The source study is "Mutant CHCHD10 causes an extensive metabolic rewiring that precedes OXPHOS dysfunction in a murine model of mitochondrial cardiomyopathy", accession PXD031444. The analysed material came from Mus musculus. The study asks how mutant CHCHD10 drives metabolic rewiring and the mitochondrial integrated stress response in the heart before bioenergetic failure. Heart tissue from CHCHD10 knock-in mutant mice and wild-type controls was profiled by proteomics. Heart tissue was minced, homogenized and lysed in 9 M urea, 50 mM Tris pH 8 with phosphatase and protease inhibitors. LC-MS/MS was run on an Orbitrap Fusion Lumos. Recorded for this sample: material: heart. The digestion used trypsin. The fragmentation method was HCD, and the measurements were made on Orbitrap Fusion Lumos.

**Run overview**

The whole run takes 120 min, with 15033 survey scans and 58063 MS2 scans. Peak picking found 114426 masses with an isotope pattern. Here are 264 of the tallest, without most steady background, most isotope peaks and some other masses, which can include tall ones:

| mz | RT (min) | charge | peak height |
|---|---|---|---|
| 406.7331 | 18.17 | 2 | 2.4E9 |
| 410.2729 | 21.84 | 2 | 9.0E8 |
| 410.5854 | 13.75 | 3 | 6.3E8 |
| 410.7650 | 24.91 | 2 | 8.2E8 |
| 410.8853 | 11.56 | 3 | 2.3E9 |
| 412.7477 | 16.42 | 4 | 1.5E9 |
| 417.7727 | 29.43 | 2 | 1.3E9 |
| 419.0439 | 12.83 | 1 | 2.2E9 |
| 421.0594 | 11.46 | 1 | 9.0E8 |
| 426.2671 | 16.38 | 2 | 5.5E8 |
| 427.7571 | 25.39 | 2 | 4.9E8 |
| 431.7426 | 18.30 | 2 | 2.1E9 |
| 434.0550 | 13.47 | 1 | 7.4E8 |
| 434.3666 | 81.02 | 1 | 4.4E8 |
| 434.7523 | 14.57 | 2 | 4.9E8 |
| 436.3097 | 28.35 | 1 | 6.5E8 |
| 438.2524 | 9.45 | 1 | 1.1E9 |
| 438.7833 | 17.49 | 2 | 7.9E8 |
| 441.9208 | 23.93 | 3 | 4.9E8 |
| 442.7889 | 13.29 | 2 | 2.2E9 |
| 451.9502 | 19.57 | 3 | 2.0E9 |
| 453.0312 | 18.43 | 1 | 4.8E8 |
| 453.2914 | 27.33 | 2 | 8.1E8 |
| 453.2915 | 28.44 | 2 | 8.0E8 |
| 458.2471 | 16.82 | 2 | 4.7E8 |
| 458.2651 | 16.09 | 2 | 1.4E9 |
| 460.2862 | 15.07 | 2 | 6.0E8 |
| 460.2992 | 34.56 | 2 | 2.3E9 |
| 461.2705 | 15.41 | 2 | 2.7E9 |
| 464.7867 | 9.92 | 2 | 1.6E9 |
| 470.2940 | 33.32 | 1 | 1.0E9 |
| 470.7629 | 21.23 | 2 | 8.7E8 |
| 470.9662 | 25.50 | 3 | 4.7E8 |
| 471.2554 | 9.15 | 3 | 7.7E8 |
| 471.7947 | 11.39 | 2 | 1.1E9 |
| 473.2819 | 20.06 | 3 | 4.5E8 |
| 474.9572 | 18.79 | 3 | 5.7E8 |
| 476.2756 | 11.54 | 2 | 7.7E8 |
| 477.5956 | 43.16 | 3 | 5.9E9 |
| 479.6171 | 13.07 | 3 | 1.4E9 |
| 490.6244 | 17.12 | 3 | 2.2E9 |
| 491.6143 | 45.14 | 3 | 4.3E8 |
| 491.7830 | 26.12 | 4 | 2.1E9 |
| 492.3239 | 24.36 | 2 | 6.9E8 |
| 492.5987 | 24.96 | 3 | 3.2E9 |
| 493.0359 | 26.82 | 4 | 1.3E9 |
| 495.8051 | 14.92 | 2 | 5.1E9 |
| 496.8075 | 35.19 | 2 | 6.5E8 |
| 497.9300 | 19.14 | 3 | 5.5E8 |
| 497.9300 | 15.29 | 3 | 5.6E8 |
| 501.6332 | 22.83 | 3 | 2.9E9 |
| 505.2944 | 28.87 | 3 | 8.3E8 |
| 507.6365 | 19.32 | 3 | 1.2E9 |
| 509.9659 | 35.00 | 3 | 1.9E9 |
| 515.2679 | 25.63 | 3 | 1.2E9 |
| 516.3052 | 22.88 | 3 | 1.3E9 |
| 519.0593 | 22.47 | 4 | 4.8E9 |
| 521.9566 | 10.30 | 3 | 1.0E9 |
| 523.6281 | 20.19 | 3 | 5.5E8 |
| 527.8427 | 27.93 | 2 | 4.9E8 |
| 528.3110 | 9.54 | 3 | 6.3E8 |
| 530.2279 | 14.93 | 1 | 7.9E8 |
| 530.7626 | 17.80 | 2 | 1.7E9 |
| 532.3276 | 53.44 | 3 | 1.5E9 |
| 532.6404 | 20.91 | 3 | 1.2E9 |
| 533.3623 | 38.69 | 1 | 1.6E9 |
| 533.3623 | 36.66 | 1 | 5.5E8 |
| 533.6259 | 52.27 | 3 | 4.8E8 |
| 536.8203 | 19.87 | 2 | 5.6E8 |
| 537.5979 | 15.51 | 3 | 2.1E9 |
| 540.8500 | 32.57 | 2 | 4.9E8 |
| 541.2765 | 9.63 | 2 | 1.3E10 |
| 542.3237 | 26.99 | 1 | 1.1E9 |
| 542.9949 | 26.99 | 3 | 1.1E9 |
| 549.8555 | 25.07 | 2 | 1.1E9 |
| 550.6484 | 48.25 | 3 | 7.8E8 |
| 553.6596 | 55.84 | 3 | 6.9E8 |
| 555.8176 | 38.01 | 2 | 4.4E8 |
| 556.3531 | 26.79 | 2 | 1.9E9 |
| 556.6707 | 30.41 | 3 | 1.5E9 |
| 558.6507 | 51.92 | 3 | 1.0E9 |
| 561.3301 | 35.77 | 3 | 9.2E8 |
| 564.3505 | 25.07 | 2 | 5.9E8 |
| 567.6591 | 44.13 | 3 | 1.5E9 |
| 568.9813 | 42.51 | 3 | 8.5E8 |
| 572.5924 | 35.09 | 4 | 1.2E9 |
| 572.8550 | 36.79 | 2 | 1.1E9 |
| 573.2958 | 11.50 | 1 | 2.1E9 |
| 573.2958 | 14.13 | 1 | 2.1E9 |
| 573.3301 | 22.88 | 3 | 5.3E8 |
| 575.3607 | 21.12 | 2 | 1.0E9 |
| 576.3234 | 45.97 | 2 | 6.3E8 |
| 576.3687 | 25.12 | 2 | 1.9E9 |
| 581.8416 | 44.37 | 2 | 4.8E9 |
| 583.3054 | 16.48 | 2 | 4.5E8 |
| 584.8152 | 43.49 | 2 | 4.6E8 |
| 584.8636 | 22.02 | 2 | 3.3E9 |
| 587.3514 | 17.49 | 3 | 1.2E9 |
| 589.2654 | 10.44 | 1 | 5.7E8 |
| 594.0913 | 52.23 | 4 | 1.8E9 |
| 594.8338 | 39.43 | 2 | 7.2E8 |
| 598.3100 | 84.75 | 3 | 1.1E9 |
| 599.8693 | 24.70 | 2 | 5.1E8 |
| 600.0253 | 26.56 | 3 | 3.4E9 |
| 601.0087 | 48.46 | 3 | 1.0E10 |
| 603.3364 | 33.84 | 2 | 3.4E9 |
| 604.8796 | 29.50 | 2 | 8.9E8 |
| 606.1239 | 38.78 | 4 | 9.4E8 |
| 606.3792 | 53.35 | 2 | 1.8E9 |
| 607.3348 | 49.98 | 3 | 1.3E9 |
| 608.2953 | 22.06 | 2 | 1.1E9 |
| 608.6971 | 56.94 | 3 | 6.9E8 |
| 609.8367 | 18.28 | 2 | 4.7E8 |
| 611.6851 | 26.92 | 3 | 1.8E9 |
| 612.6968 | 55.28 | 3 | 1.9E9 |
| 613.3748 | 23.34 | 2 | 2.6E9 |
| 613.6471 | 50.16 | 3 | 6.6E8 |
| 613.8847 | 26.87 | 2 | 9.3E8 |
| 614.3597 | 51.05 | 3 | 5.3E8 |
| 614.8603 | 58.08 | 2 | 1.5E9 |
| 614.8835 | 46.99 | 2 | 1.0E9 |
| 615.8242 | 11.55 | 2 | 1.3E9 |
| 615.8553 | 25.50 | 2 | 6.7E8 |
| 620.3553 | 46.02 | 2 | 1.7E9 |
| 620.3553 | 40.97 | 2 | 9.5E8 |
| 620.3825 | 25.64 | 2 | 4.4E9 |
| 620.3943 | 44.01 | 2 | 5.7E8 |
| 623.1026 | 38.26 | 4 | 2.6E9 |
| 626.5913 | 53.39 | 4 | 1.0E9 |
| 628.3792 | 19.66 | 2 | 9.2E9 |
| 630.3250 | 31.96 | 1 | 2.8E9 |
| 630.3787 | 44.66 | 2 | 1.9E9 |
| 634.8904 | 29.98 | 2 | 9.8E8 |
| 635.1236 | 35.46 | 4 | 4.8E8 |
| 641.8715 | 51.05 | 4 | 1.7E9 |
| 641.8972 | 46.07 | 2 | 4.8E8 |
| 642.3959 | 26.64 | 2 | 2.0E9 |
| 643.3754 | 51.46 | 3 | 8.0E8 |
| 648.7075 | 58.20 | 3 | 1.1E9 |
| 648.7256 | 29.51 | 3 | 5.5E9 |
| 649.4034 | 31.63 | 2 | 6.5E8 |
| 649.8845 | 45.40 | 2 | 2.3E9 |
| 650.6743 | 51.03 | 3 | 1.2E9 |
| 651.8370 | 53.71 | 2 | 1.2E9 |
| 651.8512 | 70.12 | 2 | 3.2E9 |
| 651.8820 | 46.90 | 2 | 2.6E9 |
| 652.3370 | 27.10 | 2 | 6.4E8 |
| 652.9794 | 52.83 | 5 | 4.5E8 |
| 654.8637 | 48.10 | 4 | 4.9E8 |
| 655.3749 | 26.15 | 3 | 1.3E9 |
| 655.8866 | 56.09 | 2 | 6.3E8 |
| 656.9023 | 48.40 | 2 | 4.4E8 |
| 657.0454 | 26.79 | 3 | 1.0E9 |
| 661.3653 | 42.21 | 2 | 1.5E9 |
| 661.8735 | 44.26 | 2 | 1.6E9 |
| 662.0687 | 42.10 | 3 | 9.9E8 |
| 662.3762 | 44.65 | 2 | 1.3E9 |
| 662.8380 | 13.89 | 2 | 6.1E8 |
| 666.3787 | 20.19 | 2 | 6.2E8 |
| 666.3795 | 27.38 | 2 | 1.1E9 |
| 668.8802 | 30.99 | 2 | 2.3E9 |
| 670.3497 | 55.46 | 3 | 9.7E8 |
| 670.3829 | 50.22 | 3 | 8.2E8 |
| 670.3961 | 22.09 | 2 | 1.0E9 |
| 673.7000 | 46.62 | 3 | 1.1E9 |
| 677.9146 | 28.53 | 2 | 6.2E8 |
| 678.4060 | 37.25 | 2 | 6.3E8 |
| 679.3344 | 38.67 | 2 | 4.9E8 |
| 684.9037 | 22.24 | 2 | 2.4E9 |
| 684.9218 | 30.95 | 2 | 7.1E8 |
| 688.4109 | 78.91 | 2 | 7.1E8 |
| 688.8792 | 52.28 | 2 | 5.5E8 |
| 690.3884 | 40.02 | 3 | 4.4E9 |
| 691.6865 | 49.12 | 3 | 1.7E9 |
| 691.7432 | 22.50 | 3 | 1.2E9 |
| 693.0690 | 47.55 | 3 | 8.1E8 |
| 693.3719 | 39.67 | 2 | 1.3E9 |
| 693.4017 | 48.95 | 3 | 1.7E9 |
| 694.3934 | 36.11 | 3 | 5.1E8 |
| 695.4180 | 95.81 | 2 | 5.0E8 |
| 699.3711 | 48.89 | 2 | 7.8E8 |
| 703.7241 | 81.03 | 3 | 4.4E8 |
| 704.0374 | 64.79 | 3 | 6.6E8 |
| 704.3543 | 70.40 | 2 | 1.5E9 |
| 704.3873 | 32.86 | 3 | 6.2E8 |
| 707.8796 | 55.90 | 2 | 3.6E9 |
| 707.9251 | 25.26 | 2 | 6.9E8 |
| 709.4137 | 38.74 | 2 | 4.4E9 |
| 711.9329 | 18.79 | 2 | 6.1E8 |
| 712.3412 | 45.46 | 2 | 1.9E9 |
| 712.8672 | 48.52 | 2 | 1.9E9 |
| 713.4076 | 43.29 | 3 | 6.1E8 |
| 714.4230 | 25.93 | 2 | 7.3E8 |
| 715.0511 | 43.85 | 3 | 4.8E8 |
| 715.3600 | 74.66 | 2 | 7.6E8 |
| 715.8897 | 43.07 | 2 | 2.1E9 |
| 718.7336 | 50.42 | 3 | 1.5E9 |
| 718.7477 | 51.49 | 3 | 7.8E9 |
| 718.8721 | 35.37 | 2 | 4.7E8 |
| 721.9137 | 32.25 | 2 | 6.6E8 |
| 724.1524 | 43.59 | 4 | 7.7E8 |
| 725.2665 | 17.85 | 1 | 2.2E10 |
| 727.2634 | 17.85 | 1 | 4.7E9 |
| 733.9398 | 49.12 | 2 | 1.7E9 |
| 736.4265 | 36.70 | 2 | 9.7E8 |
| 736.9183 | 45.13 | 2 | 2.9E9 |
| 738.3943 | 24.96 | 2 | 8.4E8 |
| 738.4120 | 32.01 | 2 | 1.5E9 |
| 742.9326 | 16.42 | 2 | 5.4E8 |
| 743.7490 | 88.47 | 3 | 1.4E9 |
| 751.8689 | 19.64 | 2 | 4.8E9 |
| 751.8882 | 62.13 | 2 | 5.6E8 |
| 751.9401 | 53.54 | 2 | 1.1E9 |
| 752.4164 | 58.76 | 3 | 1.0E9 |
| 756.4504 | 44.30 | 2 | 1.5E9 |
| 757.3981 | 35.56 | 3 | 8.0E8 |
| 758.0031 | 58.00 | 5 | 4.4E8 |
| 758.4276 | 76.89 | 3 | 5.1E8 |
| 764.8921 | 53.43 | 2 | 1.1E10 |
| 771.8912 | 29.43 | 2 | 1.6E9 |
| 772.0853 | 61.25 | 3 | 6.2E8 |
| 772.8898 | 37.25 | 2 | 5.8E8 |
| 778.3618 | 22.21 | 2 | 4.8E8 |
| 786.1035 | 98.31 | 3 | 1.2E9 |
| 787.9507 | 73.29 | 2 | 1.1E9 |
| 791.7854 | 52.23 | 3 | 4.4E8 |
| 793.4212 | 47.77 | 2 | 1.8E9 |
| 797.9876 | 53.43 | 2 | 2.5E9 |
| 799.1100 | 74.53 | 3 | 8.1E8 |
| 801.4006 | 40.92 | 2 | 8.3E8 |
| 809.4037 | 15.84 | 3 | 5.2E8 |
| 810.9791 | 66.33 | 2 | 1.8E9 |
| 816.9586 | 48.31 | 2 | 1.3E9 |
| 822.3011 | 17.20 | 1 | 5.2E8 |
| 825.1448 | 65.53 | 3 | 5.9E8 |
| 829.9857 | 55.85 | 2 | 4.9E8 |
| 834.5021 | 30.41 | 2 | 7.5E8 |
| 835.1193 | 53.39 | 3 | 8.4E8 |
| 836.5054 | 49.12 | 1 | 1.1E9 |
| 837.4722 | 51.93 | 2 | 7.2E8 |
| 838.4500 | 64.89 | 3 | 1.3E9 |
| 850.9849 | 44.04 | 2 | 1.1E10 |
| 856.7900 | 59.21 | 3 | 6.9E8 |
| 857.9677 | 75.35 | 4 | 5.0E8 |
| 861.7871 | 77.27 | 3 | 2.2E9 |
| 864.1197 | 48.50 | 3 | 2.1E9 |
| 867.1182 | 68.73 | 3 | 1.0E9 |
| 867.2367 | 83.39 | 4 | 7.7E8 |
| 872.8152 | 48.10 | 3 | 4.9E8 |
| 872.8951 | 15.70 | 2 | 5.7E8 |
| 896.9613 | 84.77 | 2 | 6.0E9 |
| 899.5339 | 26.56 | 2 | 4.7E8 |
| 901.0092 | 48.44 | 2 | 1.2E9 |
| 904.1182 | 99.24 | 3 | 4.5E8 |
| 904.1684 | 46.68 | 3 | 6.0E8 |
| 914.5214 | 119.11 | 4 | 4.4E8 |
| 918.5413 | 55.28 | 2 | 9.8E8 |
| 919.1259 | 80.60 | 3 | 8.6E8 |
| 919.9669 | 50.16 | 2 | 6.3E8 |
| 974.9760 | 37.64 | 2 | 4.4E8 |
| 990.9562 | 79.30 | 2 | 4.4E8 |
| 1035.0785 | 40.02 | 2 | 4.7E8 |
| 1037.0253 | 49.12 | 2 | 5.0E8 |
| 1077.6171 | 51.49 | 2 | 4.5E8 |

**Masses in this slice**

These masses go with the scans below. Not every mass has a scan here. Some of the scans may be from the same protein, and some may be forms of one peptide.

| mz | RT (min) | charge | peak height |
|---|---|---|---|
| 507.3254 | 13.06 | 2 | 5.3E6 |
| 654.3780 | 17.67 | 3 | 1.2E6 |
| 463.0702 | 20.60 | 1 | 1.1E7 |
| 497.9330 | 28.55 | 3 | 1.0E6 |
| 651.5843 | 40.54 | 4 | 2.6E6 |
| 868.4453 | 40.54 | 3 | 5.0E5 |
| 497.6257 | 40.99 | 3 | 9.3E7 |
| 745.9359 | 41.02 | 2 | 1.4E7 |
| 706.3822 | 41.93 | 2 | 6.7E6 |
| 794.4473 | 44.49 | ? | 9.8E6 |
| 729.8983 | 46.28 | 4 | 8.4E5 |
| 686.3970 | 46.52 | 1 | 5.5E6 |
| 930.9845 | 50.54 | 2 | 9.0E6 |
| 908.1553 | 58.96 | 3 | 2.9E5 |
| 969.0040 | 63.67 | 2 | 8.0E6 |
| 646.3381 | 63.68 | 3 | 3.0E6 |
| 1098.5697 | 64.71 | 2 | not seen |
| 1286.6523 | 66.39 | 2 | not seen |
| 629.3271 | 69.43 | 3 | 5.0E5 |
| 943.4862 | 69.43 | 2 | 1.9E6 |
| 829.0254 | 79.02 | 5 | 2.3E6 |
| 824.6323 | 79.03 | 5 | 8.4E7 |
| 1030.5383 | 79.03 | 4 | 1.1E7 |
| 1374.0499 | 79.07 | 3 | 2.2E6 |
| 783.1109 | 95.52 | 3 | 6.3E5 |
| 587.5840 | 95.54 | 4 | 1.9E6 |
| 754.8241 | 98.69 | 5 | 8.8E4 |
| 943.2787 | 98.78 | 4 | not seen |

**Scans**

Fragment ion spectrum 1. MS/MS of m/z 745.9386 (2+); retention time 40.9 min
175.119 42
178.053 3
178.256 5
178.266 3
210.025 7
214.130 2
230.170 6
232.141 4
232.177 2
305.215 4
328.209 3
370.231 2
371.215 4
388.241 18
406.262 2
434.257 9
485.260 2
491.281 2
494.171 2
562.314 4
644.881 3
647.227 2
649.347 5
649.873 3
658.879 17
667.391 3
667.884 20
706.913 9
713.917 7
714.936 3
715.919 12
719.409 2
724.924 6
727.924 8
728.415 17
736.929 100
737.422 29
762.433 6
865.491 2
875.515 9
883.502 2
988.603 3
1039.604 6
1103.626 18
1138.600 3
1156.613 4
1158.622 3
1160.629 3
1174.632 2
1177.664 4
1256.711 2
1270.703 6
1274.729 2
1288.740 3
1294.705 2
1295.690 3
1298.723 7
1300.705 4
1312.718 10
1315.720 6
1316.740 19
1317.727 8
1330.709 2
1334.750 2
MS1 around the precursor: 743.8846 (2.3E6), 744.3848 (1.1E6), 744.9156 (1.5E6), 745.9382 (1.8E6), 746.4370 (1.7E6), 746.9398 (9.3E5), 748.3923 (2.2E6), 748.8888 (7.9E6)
Assignment: (tmtpro)-EGASILLDGRR 99%
Protein: Methylmalonate-semialdehyde/malonate-semialdehyde dehydrogenase [acylating], mitochondrial (Aldh6a1, Q9EQ20)
Marked peaks: 736.929 is precursor-H2O 2+, 175.119 is y1, 737.422 is precursor-NH3 2+, 1316.740 is b10, 1103.626 is b8, 388.241 is y3, 658.879 is b10 2+, 875.515 is b6, 434.257 is b1, 762.433 is b5, 1039.604 is y10-H2O, 649.347 is b4, 562.314 is b3, 371.215 is y3-NH3, 305.215 is intact tag, 988.603 is b7, 649.873 is b10-H2O 2+, 370.231 is y3-H2O, 491.281 is b2, 214.130 is internal GR, 406.262 is a1, 485.260 is y4-H2O

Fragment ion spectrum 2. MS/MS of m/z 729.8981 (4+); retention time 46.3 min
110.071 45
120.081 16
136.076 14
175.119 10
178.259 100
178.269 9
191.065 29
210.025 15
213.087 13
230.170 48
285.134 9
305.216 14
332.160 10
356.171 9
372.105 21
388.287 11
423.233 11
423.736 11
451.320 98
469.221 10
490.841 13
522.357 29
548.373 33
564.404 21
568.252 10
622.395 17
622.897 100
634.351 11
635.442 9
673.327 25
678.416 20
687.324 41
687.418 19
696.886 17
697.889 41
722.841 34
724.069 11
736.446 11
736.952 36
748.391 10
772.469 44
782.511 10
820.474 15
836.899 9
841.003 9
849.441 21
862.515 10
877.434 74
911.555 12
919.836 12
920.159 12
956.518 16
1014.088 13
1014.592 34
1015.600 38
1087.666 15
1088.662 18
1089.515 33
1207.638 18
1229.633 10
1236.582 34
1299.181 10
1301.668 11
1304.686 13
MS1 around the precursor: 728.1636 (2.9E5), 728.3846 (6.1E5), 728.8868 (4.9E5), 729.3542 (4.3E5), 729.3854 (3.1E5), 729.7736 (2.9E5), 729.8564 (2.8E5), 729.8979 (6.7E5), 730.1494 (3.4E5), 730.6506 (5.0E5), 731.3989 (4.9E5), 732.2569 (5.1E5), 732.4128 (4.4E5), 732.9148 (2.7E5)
Assignment: (tmtpro)-SQNGGEPDFHAVEPYTK(tmtpro)K(tmtpro) 99%
Protein: Signal transducer and activator of transcription 1 (Stat1, P42225)
Marked peaks: 622.897 is y5 2+, 451.320 is y1, 877.434 is b6, 110.071 is immonium H, 772.469 is y8 2+, 687.324 is b10 2+, 736.952 is y7 2+, 1236.582 is b9, 722.841 is b11 2+, 1089.515 is b8, 849.441 is a6, 678.416 is y6-H2O 2+, 687.418 is y6 2+, 120.081 is immonium F, 136.076 is immonium Y, 305.216 is intact tag, 213.087 is internal PD, 634.351 is b3, 748.391 is b5, 568.252 is internal PDFHA, 285.134 is internal FH, 356.171 is internal FHA, 836.899 is b13 2+, 841.003 is y9 2+

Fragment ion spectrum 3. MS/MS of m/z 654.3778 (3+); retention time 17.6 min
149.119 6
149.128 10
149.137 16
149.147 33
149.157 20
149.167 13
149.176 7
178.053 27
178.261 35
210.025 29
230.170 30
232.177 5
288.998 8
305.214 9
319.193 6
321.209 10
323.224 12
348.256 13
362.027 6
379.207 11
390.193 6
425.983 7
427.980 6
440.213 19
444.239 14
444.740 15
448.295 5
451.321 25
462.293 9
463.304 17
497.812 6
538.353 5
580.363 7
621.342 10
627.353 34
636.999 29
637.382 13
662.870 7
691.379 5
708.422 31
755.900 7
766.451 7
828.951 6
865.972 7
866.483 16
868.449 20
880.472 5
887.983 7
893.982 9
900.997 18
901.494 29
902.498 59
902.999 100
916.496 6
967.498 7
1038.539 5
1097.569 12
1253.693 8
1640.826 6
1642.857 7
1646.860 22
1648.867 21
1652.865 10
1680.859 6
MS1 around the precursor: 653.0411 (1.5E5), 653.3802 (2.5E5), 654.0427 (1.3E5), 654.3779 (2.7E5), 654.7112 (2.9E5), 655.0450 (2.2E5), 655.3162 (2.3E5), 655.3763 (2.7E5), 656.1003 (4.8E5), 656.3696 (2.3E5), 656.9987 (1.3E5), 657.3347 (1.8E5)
Assignment: (tmtpro)-GK(tmtpro)EASGDAGEK(tmtpro) 99%
Protein: Nucleolar RNA helicase 2 (Ddx21, Q9JIK5)
Marked peaks: 627.353 is b7 2+, 708.422 is y4, 451.321 is y1, 637.382 is y3, 305.214 is intact tag, 462.293 is b3 2+, 1253.693 is b7, 967.498 is y7, 755.900 is b10 2+, 662.870 is b8 2+, 580.363 is y2, 497.812 is b4 2+, 319.193 is y3 2+, 691.379 is b9 2+, 1038.539 is y8, 880.472 is y6

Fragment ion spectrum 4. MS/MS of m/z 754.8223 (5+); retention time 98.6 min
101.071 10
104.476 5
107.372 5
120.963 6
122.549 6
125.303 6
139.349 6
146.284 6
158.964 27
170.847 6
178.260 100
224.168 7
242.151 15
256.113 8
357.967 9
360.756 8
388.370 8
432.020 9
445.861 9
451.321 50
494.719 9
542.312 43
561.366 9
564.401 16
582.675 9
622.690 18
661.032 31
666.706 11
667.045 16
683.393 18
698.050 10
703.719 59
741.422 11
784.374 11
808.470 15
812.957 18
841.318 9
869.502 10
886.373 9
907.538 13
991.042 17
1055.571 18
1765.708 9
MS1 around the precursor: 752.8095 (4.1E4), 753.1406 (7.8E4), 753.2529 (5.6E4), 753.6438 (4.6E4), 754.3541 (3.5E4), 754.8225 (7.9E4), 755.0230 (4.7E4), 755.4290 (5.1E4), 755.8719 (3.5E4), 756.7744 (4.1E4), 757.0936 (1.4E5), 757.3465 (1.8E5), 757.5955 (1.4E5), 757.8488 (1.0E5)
Assignment: (tmtpro)-RK(tmtpro)LDGETTDLQDQIAELQAQVDELK(tmtpro) isolated at M+1 50%; alternatively (tmtpro)-RK(tmtpro)LDGETTDLQDQ(deam)IAELQAQVDELK(tmtpro) 30%; alternatively none of these 20%
The 1 Da shift has two readings: isotope or deamidation.
Protein: Myosin-10 (Myh10, Q61879)
Marked peaks, taking the likeliest candidate: 703.719 is b13 3+, 451.321 is y1, 542.312 is b9 3+, 661.032 is b12 3+, 622.690 is b11 3+, 812.957 is b9 2+, 991.042 is b12 2+, 564.401 is y2, 242.151 is internal LQ, 808.470 is y4, 907.538 is y5, 741.422 is b14 3+, 869.502 is b10 2+, 101.071 is immonium Q, 561.366 is b4 2+

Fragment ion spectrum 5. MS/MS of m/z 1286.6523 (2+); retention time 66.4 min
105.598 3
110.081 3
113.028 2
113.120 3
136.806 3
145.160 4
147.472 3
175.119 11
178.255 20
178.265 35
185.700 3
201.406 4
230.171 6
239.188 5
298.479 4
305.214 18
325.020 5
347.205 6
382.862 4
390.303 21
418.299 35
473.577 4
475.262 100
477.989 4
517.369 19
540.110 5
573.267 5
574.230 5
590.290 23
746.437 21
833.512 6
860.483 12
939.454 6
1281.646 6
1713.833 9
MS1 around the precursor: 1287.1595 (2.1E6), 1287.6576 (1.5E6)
Assignment: (tmtpro)-IVNDNPYGNGTAIFTTN(deam)GATAR 90%
Protein: Methylmalonate-semialdehyde/malonate-semialdehyde dehydrogenase [acylating], mitochondrial (Aldh6a1, Q9EQ20)
Marked peaks: 475.262 is y5, 418.299 is b1, 590.290 is y6, 746.437 is b4, 390.303 is a1, 517.369 is b2, 305.214 is intact tag, 860.483 is b5, 175.119 is y1, 939.454 is y9, 347.205 is y3, 1281.646 is y13, 573.267 is y6-NH3

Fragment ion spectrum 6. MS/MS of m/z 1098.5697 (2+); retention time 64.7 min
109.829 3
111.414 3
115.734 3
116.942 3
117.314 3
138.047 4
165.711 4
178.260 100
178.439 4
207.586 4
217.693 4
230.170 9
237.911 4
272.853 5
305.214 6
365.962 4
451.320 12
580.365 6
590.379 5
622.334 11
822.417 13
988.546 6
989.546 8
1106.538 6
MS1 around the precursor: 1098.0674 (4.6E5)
Assignment: not identified

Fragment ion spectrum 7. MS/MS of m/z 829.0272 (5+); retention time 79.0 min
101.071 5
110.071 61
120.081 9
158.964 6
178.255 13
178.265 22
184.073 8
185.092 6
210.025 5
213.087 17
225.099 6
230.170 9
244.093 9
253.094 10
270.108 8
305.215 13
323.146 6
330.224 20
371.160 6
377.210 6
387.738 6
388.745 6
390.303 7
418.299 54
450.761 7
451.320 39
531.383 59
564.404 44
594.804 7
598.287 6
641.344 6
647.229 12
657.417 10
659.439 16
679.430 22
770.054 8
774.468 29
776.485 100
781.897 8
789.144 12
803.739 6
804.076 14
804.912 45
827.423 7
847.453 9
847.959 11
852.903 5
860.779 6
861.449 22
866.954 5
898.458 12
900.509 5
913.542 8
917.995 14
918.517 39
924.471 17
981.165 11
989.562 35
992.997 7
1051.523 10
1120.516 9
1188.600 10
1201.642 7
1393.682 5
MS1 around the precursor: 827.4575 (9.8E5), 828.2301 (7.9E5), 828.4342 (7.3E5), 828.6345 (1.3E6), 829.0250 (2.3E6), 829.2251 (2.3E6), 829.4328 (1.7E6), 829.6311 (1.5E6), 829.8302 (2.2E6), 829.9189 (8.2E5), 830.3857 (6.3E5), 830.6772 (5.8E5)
Assignment: (tmtpro)-LLQDSGAPDGTLNIIHGQHDAVNFIC(cam)DHPDIK(tmtpro) with a sodium ion in place of a proton (+21.982 Da) (unlocalised) 90%
Protein: Methylmalonate-semialdehyde/malonate-semialdehyde dehydrogenase [acylating], mitochondrial (Aldh6a1, Q9EQ20)
Marked peaks: 776.485 is y4, 110.071 is immonium H, 531.383 is b2, 418.299 is b1, 564.404 is y2, 451.320 is y1, 918.517 is b6, 989.562 is b7, 774.468 is b4, 679.430 is y3, 213.087 is internal PD, 924.471 is y13 2+, 659.439 is b3, 804.076 is b20 3+ isotope, 305.215 is intact tag, 898.458 is b23 3+, 253.094 is internal HD, 1051.523 is y25 3+, 1188.600 is y7, 244.093 is internal QD, 120.081 is immonium F, 913.542 is y5, 781.897 is y10 2+, 827.423 is b21 3+, 992.997 is y14 2+, 594.804 is y7 2+, 390.303 is a1, 803.739 is b20 3+, 388.745 is y4 2+, 225.099 is internal HD-CO, 323.146 is internal HGQ, 185.092 is internal PD-CO, 101.071 is immonium Q, 866.954 is y12 2+, 900.509 is b6-H2O

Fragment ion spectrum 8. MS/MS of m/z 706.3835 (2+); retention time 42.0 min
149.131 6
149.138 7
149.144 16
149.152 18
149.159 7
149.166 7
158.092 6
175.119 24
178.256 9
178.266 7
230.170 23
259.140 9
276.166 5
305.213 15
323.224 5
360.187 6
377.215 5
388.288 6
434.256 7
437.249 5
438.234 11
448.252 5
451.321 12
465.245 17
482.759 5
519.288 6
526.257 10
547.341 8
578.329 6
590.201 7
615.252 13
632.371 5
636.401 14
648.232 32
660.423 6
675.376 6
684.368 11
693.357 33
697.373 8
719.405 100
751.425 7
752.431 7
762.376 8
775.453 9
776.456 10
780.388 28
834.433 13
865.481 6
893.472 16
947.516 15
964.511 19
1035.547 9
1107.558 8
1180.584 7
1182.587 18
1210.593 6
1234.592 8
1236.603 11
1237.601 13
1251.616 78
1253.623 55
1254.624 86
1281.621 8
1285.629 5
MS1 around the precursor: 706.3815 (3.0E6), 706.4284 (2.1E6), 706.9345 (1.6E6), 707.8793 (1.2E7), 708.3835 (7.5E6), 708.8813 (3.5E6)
Assignment: (tmtpro)-C(cam)LDSIAATTR 99%
Protein: Methyltransferase-like 26 (Mettl26, Q9DCS2)
Marked peaks: 719.405 is y7, 693.357 is b3, 780.388 is b4, 175.119 is y1, 964.511 is b6, 465.245 is b1, 893.472 is b5, 947.516 is y9, 305.213 is intact tag, 834.433 is y8, 1035.547 is b7, 259.140 is y2-NH3, 762.376 is b4-H2O, 697.373 is precursor-H2O 2+, 519.288 is y5, 865.481 is a5, 158.092 is y1-NH3, 360.187 is y3-NH3, 578.329 is b2, 632.371 is y6, 448.252 is y4, 276.166 is y2, 377.215 is y3, 437.249 is a1

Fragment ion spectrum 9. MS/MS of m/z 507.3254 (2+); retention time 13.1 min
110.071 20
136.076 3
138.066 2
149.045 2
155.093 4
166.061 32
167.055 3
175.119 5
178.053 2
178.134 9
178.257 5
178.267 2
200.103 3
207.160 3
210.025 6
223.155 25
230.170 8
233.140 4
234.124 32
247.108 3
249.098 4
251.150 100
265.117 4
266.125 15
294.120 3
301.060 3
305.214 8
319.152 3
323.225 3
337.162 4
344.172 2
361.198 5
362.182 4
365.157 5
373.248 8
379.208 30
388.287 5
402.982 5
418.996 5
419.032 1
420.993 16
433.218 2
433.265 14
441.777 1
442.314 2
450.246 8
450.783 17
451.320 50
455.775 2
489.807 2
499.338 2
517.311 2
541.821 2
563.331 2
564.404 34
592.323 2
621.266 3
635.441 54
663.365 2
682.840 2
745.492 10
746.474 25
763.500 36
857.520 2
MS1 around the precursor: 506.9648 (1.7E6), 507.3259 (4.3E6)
Assignment: AAGHLLK(tmtpro) 90%
Protein: Methyltransferase-like 26 (Mettl26, Q9DCS2)
Marked peaks: 451.320 is y1, 564.404 is y2, 110.071 is immonium H, 450.246 is b5, 305.214 is intact tag, 337.162 is b4, 319.152 is b4-H2O, 200.103 is b3, 563.331 is b6

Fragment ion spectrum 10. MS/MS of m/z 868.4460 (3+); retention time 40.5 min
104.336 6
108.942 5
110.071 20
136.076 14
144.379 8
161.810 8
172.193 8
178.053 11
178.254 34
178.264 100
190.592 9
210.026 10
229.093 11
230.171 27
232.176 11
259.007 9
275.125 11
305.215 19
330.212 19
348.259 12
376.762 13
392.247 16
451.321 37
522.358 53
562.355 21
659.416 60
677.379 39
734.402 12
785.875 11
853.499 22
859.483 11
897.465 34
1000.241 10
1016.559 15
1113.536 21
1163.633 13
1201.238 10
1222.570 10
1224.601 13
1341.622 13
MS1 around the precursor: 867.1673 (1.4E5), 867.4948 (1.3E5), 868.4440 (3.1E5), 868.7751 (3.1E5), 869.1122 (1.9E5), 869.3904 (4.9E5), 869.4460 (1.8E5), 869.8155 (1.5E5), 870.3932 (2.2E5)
Assignment: (tmtpro)-SVADGYSENNVFYGHHAK(tmtpro) 99%
Protein: WD repeat-containing protein 1 (Wdr1, O88342)
Marked peaks: 659.416 is y3, 522.358 is y2, 677.379 is b4, 451.321 is y1, 897.465 is b6, 853.499 is y5, 562.355 is b3, 1113.536 is b8, 110.071 is immonium H, 305.215 is intact tag, 330.212 is y3 2+, 392.247 is b1, 1016.559 is y6, 136.076 is immonium Y, 1341.622 is b10, 1163.633 is y7, 734.402 is b5, 229.093 is internal NN, 275.125 is internal HH

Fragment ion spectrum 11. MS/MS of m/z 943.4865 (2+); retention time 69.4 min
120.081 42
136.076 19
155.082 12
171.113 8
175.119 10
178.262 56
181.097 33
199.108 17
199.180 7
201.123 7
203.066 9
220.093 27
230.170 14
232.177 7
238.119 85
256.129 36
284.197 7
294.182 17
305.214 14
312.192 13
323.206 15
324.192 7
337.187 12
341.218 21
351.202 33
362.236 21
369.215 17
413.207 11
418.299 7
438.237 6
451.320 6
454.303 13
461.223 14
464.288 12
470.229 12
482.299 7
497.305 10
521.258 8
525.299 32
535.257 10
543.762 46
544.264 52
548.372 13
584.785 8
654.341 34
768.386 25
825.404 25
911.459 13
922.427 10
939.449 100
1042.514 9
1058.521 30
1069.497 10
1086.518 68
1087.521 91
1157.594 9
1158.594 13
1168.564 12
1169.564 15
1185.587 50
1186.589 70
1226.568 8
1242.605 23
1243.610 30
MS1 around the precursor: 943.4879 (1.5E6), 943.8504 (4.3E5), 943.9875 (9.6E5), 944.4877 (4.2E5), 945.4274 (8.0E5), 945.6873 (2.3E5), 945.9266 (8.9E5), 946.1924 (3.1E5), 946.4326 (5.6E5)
Assignment: (tmtpro)-GYENGNFVGPTIISN 99%
Protein: Methylmalonate-semialdehyde/malonate-semialdehyde dehydrogenase [acylating], mitochondrial (Aldh6a1, Q9EQ20)
Marked peaks: 939.449 is b6, 1087.521 is b7 isotope, 238.119 is internal GPT-H2O, 1186.589 is b8 isotope, 1086.518 is b7, 1185.587 is b8, 120.081 is immonium F, 256.129 is internal GPT, 654.341 is b3, 525.299 is b2, 1058.521 is a7, 1243.610 is b9 isotope, 220.093 is y2, 825.404 is b5, 768.386 is b4, 1242.605 is b9, 362.236 is b1, 136.076 is immonium Y, 369.215 is internal GPTI, 294.182 is internal PTI-H2O, 1169.564 is b8-NH3 isotope, 305.214 is intact tag, 312.192 is internal PTI, 911.459 is a6, 1158.594 is a8 isotope, 1168.564 is b8-NH3, 497.305 is a2, 1069.497 is b7-NH3, 922.427 is b6-NH3, 203.066 is y2-NH3, 1157.594 is a8

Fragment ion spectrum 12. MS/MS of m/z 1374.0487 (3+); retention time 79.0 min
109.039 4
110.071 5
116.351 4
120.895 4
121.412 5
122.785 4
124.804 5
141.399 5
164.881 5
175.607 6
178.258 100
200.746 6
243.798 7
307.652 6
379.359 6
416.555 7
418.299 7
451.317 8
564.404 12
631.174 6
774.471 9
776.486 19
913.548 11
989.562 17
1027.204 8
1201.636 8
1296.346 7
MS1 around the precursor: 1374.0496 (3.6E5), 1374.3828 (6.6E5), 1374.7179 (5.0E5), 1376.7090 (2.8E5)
Assignment: (tmtpro)-LLQDSGAPDGTLNIIHGQHDAVNFIC(cam)DHPDIK(tmtpro) isolated at M+1 85%; alternatively none of these 15%
Protein: Methylmalonate-semialdehyde/malonate-semialdehyde dehydrogenase [acylating], mitochondrial (Aldh6a1, Q9EQ20)
Marked peaks: 776.486 is y4, 989.562 is b7, 564.404 is y2, 913.548 is y5, 774.471 is b4, 1201.636 is b9, 451.317 is y1, 418.299 is b1, 110.071 is immonium H

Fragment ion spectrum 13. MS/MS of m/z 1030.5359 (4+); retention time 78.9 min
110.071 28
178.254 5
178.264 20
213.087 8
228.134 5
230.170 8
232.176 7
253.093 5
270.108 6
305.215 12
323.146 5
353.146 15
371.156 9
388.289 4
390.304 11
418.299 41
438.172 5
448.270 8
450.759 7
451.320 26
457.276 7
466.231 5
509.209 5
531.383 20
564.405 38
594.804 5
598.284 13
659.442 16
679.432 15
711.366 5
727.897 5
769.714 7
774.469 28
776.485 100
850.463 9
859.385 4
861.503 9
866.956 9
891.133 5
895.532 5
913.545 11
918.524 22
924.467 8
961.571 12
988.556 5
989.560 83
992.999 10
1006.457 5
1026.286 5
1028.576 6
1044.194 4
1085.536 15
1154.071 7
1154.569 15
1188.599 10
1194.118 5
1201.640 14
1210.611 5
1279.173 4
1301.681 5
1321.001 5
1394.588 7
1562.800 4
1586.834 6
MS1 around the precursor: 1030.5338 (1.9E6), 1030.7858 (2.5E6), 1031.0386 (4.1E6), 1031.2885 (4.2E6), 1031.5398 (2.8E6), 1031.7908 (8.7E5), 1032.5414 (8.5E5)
Relative to scan 7, the neutral mass is about 21.99 Da lighter. The peaks in common include that scan's y3, y4, y5, y7, y7 2+, y12 2+, y13 2+ and y14 2+. Moved by the same mass, divided by the ion's charge: that scan's b23 3+ to 891.133, y25 3+ to 1044.194.
Assignment: (tmtpro)-LLQDSGAPDGTLNIIHGQHDAVNFIC(cam)DHPDIK(tmtpro) 99%
Protein: Methylmalonate-semialdehyde/malonate-semialdehyde dehydrogenase [acylating], mitochondrial (Aldh6a1, Q9EQ20)
Marked peaks: 776.485 is y4, 989.560 is b7, 418.299 is b1, 564.405 is y2, 110.071 is immonium H, 774.469 is b4, 451.320 is y1, 918.524 is b6, 531.383 is b2, 659.442 is b3, 1085.536 is y16 2+, 1154.569 is y17 2+ isotope, 679.432 is y3, 1201.640 is b9, 598.284 is internal PDGTLN, 305.215 is intact tag, 961.571 is a7, 390.304 is a1, 913.545 is y5, 1188.599 is y7, 992.999 is y14 2+, 861.503 is b5, 371.156 is internal PDGT, 866.956 is y12 2+, 213.087 is internal PD, 924.467 is y13 2+, 448.270 is y5-H2O 2+, 1154.071 is y17 2+, 457.276 is y5 2+, 769.714 is y17 3+, 1028.576 is y6, 270.108 is internal PDG, 1586.834 is b13, 253.093 is internal HD, 594.804 is y7 2+, 1194.118 is b20 2+, 228.134 is internal LN, 438.172 is internal GQHD, 1026.286 is precursor-NH3 4+, 891.133 is b23 3+, 1301.681 is y8, 323.146 is internal HGQ, 1210.611 is y18 2+, 895.532 is y5-H2O, 1044.194 is y25 3+, 1279.173 is b22 2+, 1562.800 is y10

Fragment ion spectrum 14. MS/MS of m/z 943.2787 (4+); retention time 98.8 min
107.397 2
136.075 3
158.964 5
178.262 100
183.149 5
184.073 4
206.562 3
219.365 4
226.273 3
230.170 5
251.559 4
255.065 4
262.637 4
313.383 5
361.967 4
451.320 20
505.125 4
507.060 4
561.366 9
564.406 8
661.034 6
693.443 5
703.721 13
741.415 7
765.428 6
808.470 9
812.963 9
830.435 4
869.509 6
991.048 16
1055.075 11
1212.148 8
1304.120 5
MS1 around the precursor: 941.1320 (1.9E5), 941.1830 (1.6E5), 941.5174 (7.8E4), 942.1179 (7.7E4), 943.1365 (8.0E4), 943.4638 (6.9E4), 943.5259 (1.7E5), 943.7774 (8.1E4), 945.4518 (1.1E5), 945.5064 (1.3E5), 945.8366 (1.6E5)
Assignment: (tmtpro)-RK(tmtpro)LDGETTDLQDQIAELQAQVDELK(tmtpro) isolated at M+1 90%
Protein: Myosin-10 (Myh10, Q61879)
Marked peaks: 451.320 is y1, 991.048 is b12 2+, 703.721 is b13 3+, 1055.075 is b13 2+, 812.963 is b9 2+, 561.366 is b4 2+, 808.470 is y4, 564.406 is y2, 741.415 is b14 3+, 661.034 is b12 3+, 765.428 is y11-H2O 2+, 869.509 is b10 2+, 693.443 is y3

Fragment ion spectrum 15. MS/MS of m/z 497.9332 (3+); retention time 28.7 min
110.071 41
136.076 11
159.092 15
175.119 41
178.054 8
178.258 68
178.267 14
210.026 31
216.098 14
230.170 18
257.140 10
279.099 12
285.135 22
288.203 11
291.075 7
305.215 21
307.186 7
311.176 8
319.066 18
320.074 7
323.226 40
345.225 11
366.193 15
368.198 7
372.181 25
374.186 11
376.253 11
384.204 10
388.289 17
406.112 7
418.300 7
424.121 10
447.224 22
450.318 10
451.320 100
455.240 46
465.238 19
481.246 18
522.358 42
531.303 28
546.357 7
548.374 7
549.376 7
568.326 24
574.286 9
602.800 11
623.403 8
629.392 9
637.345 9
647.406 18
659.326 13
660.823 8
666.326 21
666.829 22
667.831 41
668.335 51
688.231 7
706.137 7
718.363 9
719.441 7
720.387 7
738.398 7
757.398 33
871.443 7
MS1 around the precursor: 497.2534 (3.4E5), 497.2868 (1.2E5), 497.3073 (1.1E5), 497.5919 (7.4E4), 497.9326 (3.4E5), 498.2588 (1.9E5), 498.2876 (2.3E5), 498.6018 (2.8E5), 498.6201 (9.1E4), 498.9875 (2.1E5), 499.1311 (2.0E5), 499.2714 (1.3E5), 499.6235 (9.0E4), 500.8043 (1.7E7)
Assignment: (tmtpro)-C(cam)RNPEWGLR 99%
Protein: Methyltransferase-like 26 (Mettl26, Q9DCS2)
Marked peaks: 175.119 is y1, 757.398 is y6, 531.303 is y4, 305.215 is intact tag, 481.246 is b5 2+, 159.092 is immonium W, 345.225 is y3, 288.203 is y2, 602.800 is b7 2+, 718.363 is b3-NH3, 574.286 is b6 2+, 311.176 is b2 2+, 368.198 is b3 2+, 871.443 is y7

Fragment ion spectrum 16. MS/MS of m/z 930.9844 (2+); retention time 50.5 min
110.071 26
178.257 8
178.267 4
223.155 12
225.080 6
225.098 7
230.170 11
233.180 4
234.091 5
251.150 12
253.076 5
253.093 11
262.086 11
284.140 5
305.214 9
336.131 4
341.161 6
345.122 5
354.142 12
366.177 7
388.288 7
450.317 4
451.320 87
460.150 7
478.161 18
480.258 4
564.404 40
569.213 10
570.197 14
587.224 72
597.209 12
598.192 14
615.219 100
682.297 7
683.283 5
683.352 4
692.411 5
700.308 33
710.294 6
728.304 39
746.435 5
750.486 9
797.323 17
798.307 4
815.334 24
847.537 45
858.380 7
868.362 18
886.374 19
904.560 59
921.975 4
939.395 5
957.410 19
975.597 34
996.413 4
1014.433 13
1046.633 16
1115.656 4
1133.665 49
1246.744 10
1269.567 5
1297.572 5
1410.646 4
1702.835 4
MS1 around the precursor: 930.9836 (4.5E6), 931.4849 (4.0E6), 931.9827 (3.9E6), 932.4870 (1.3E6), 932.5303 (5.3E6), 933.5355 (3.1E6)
Assignment: unidentified

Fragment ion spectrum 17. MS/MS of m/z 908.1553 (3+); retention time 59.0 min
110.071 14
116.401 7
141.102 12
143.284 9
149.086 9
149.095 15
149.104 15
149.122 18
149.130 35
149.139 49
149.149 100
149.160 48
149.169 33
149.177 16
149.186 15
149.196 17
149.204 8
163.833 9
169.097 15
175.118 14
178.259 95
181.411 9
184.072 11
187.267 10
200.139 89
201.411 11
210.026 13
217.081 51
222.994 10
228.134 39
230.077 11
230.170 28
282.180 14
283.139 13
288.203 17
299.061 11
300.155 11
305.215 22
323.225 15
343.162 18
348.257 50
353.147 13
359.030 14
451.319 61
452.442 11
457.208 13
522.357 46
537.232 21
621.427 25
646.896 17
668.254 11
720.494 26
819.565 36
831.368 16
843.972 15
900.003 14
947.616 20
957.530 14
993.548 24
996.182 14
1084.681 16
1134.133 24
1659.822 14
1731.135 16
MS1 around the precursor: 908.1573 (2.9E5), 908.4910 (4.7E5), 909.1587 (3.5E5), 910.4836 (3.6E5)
Assignment: NIDNPAIADIYTEHAHQVVVAK(tmtpro) 99%
Protein: WD repeat-containing protein 1 (Wdr1, O88342)
Marked peaks: 200.139 is a2, 451.319 is y1, 522.357 is y2, 228.134 is b2, 819.565 is y5, 720.494 is y4, 621.427 is y3, 305.215 is intact tag, 537.232 is b5-NH3, 947.616 is y6, 343.162 is b3, 646.896 is y9 2+, 1084.681 is y7, 282.180 is internal PAI, 900.003 is y13 2+, 110.071 is immonium H, 957.530 is y14 2+, 283.139 is internal NPA, 457.208 is b4, 300.155 is internal IAD

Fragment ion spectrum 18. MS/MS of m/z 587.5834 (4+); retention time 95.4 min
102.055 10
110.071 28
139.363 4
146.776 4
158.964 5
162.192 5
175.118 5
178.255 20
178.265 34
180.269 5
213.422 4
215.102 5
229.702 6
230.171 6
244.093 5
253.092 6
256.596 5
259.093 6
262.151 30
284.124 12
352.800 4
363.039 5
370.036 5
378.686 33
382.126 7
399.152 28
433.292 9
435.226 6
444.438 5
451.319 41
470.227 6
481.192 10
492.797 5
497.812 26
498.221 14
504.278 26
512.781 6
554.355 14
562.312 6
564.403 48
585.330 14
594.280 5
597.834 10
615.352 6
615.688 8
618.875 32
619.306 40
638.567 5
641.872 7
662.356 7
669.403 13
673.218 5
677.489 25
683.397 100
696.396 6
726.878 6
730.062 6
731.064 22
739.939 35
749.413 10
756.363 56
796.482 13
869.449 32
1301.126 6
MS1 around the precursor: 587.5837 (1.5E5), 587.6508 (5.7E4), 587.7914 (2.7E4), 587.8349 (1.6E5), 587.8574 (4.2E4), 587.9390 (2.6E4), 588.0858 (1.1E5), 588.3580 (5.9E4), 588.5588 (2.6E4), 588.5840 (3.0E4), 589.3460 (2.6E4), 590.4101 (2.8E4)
Assignment: (tmtpro)-K(tmtpro)QELEEILHDLESR 99%
Protein: Myosin-10 (Myh10, Q61879)
Marked peaks: 683.397 is b6 2+, 756.363 is y6, 619.306 is y5, 739.939 is b7 2+, 378.686 is y6 2+, 869.449 is y7, 618.875 is b5 2+, 262.151 is y2, 110.071 is immonium H, 497.812 is b3 2+, 504.278 is y4, 554.355 is b4 2+, 796.482 is b8 2+, 102.055 is immonium E, 433.292 is b2 2+, 615.688 is b10 3+ isotope, 615.352 is b10 3+, 435.226 is y7 2+, 259.093 is internal EE, 253.092 is internal HD, 175.118 is y1

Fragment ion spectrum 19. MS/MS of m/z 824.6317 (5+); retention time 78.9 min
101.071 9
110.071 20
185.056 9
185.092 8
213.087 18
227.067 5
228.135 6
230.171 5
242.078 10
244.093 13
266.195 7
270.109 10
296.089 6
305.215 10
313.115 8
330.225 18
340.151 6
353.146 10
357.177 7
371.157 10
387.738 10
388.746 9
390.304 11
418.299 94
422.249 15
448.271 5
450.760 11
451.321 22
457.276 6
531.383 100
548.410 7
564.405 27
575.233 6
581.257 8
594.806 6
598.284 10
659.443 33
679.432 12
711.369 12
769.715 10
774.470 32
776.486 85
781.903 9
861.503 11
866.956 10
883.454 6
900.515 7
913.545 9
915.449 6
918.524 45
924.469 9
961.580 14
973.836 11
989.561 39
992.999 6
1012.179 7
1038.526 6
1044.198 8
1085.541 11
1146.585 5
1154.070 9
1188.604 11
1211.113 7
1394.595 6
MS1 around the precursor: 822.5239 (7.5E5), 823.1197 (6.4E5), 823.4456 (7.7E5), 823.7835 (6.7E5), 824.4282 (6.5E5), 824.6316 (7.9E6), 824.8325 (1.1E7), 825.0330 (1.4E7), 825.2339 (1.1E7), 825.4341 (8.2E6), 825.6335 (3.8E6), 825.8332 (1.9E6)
The same neutral mass as scan 13, in a different charge state and at about the same time. The peaks in common include scan 13's y7 2+, y12 2+, y13 2+, y14 2+, y16 2+, y17 2+, y17 3+ and y25 3+.
Assignment: (tmtpro)-LLQDSGAPDGTLNIIHGQHDAVNFIC(cam)DHPDIK(tmtpro) 99%
Protein: Methylmalonate-semialdehyde/malonate-semialdehyde dehydrogenase [acylating], mitochondrial (Aldh6a1, Q9EQ20)
Marked peaks: 531.383 is b2, 418.299 is b1, 776.486 is y4, 918.524 is b6, 989.561 is b7, 659.443 is b3, 774.470 is b4, 564.405 is y2, 451.321 is y1, 110.071 is immonium H, 213.087 is internal PD, 244.093 is internal QD, 679.432 is y3, 1085.541 is y16 2+, 390.304 is a1, 861.503 is b5, 1188.604 is y7, 270.109 is internal PDG, 866.956 is y12 2+, 769.715 is y17 3+, 598.284 is internal PDGTLN, 305.215 is intact tag, 371.157 is internal PDGT, 913.545 is y5, 1154.070 is y17 2+, 781.903 is y10 2+, 101.071 is immonium Q, 924.469 is y13 2+, 388.746 is y4 2+, 185.092 is internal PD-CO, 1044.198 is y25 3+, 900.515 is b6-H2O, 357.177 is internal LQD, 594.806 is y7 2+, 457.276 is y5 2+, 992.999 is y14 2+, 228.135 is internal LN, 448.271 is y5-H2O 2+

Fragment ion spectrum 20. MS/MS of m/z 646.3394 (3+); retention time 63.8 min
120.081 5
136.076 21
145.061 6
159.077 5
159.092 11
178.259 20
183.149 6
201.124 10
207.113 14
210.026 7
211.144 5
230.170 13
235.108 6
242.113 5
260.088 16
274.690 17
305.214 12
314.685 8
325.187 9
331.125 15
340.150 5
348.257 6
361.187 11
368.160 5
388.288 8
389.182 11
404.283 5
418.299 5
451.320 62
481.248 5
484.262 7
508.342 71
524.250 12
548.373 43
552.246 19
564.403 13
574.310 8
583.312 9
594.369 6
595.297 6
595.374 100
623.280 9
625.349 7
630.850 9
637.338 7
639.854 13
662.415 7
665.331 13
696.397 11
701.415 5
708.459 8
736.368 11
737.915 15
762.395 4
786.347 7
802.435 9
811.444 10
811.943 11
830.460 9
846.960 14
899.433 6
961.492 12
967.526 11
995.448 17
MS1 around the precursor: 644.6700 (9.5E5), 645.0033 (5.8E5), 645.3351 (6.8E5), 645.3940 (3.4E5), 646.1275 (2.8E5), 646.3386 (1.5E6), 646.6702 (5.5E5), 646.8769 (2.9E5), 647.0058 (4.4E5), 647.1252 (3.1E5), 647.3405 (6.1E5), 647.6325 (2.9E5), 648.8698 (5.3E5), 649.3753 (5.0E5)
Assignment: YAPSGFYIASGDISGK(tmtpro) 99%
Protein: WD repeat-containing protein 1 (Wdr1, O88342)
Marked peaks: 595.374 is y3, 508.342 is y2, 451.320 is y1, 136.076 is immonium Y, 552.246 is internal PSGFY, 260.088 is internal SGD, 331.125 is internal ASGD, 207.113 is a2, 665.331 is internal PSGFYI, 305.214 is intact tag, 389.182 is internal PSGF, 623.280 is b6, 708.459 is y4, 786.347 is b7, 899.433 is b8, 235.108 is b2, 242.113 is internal PSG, 368.160 is internal GFY, 120.081 is immonium F, 481.248 is internal GFYI

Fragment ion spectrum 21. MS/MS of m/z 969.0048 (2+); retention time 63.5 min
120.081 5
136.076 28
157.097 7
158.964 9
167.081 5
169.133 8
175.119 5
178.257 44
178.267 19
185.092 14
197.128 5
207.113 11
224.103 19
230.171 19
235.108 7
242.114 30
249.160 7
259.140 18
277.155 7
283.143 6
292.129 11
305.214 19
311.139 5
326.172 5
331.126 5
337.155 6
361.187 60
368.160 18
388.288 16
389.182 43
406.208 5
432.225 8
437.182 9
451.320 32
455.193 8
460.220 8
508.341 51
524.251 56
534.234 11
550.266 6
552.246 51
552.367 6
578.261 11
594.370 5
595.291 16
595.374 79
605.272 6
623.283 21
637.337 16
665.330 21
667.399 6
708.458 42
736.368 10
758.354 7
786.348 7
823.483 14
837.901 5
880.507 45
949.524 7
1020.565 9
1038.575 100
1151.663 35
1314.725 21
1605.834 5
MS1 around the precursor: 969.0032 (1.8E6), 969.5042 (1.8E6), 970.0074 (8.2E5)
The same neutral mass as scan 20, at another charge and at about the same time. The peaks in common include that scan's b2, b6, b7, y1, y2, y3 and y4.
Assignment: YAPSGFYIASGDISGK(tmtpro) 99%
Protein: WD repeat-containing protein 1 (Wdr1, O88342)
Marked peaks: 1038.575 is y8, 595.374 is y3, 508.341 is y2, 552.246 is internal PSGFY, 880.507 is y6, 389.182 is internal PSGF, 708.458 is y4, 1151.663 is y9, 451.320 is y1, 242.114 is internal PSG, 136.076 is immonium Y, 1314.725 is y10, 623.283 is b6, 665.330 is internal PSGFYI, 305.214 is intact tag, 224.103 is internal PSG-H2O, 368.160 is internal GFY, 595.291 is a6, 185.092 is internal PS, 823.483 is y5, 292.129 is internal SGF, 207.113 is a2, 1020.565 is y8-H2O, 455.193 is internal SGFY, 758.354 is a7, 249.160 is internal YI-CO, 235.108 is b2, 157.097 is internal PS-CO, 786.348 is b7, 277.155 is internal YI, 949.524 is y7-H2O, 605.272 is b6-H2O, 283.143 is internal FY-CO, 167.081 is internal PS-H2O, 331.126 is internal ASGD, 120.081 is immonium F, 311.139 is internal FY, 1605.834 is y13

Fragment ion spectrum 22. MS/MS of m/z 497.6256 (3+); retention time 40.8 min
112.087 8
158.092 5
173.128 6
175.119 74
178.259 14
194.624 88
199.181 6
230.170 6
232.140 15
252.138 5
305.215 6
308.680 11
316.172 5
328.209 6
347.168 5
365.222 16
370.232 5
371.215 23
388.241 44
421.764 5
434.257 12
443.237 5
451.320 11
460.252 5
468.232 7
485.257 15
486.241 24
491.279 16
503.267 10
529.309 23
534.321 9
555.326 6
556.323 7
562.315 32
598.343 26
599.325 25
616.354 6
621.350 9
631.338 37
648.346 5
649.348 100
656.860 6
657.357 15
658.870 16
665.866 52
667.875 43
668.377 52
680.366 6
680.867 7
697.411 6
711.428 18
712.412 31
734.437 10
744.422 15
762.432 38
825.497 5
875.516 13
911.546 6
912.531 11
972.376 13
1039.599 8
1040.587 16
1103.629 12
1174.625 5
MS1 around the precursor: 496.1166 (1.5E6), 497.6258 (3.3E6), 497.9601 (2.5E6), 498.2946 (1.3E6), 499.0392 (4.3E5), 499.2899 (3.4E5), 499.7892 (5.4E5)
Same neutral mass as scan 1, at another charge and at about the same time. The peaks in common include scan 1's b2, b3, b4, b5, b6, b8, y1 and y3.
Assignment: (tmtpro)-EGASILLDGRR 99%
Protein: Methylmalonate-semialdehyde/malonate-semialdehyde dehydrogenase [acylating], mitochondrial (Aldh6a1, Q9EQ20)
Marked peaks: 649.348 is b4, 194.624 is y3 2+, 175.119 is y1, 388.241 is y3, 762.432 is b5, 631.338 is b4-H2O, 562.315 is b3, 712.412 is y6-NH3, 598.343 is y5-H2O, 599.325 is y5-NH3, 486.241 is y4-NH3, 371.215 is y3-NH3, 529.309 is y10 2+, 711.428 is y6-H2O, 1040.587 is y10-NH3, 491.279 is b2, 365.222 is y6 2+, 744.422 is b5-H2O, 485.257 is y4-H2O, 875.516 is b6, 434.257 is b1, 1103.629 is b8, 912.531 is y8-NH3, 308.680 is y5 2+, 503.267 is y4, 734.437 is a5, 621.350 is a4, 534.321 is a3, 112.087 is immonium R-NH3, 1039.599 is y10-H2O, 616.354 is y5, 305.215 is intact tag, 911.546 is y8-H2O, 370.232 is y3-H2O, 825.497 is y7-NH3, 421.764 is y7 2+, 252.138 is y4 2+, 158.092 is y1-NH3

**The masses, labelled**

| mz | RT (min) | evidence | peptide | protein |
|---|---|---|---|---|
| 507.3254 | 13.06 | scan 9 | AAGHLLK(tmtpro) | Mettl26 |
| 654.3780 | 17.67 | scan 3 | (tmtpro)-GK(tmtpro)EASGDAGEK(tmtpro) | Ddx21 |
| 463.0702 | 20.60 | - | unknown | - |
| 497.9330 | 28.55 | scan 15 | (tmtpro)-C(cam)RNPEWGLR | Mettl26 |
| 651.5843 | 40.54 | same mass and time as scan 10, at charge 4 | (tmtpro)-SVADGYSENNVFYGHHAK(tmtpro) | Wdr1 |
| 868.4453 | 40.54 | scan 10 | (tmtpro)-SVADGYSENNVFYGHHAK(tmtpro) | Wdr1 |
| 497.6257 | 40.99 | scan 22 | (tmtpro)-EGASILLDGRR | Aldh6a1 |
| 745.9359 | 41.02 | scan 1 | (tmtpro)-EGASILLDGRR | Aldh6a1 |
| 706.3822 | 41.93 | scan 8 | (tmtpro)-C(cam)LDSIAATTR | Mettl26 |
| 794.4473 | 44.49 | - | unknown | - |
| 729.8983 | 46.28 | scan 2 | (tmtpro)-SQNGGEPDFHAVEPYTK(tmtpro)K(tmtpro) | Stat1 |
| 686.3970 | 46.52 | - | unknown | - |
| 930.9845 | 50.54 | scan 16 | unknown | - |
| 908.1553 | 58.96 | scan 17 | NIDNPAIADIYTEHAHQVVVAK(tmtpro) | Wdr1 |
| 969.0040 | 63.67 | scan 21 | YAPSGFYIASGDISGK(tmtpro) | Wdr1 |
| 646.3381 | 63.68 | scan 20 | YAPSGFYIASGDISGK(tmtpro) | Wdr1 |
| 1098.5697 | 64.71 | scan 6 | unknown | - |
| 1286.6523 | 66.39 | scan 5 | (tmtpro)-IVNDNPYGNGTAIFTTN(deam)GATAR | Aldh6a1 |
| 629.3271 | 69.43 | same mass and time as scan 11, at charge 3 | (tmtpro)-GYENGNFVGPTIISN | Aldh6a1 |
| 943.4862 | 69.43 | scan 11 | (tmtpro)-GYENGNFVGPTIISN | Aldh6a1 |
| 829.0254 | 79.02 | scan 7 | (tmtpro)-LLQDSGAPDGTLNIIHGQHDAVNFIC(cam)DHPDIK(tmtpro) with a sodium ion in place of a proton (+21.982 Da) (unlocalised) | Aldh6a1 |
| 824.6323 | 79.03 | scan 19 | (tmtpro)-LLQDSGAPDGTLNIIHGQHDAVNFIC(cam)DHPDIK(tmtpro) | Aldh6a1 |
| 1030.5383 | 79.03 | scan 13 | (tmtpro)-LLQDSGAPDGTLNIIHGQHDAVNFIC(cam)DHPDIK(tmtpro) | Aldh6a1 |
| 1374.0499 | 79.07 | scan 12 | (tmtpro)-LLQDSGAPDGTLNIIHGQHDAVNFIC(cam)DHPDIK(tmtpro) isolated at M+1 | Aldh6a1 |
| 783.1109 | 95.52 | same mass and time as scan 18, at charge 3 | (tmtpro)-K(tmtpro)QELEEILHDLESR | Myh10 |
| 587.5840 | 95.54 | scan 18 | (tmtpro)-K(tmtpro)QELEEILHDLESR | Myh10 |
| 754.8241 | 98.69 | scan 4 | (tmtpro)-RK(tmtpro)LDGETTDLQDQIAELQAQVDELK(tmtpro) isolated at M+1 (uncertain) | Myh10 |
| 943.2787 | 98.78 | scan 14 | (tmtpro)-RK(tmtpro)LDGETTDLQDQIAELQAQVDELK(tmtpro) isolated at M+1 | Myh10 |

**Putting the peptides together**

- Scans 1, 5, 7, 11, 12, 13, 19 and 22: 4 peptides of Methylmalonate-semialdehyde/malonate-semialdehyde dehydrogenase [acylating], mitochondrial (Aldh6a1, Q9EQ20). These scans cover residues 224-255, 377-387, 392-406 and 437-458 of its 535 residues.
- Scans 4, 14 and 18: 2 peptides of Myosin-10 (Myh10, Q61879). These scans cover residues 917-930 and 1058-1082 of its 1976 residues.
- Scans 8, 9 and 15: 3 peptides of Methyltransferase-like 26 (Mettl26, Q9DCS2). These scans cover residues 63-72, 125-131 and 162-170 of its 204 residues.
- Scans 10, 17, 20 and 21: 3 peptides of WD repeat-containing protein 1 (Wdr1, O88342). These scans cover residues 44-81 and 517-534 of its 606 residues.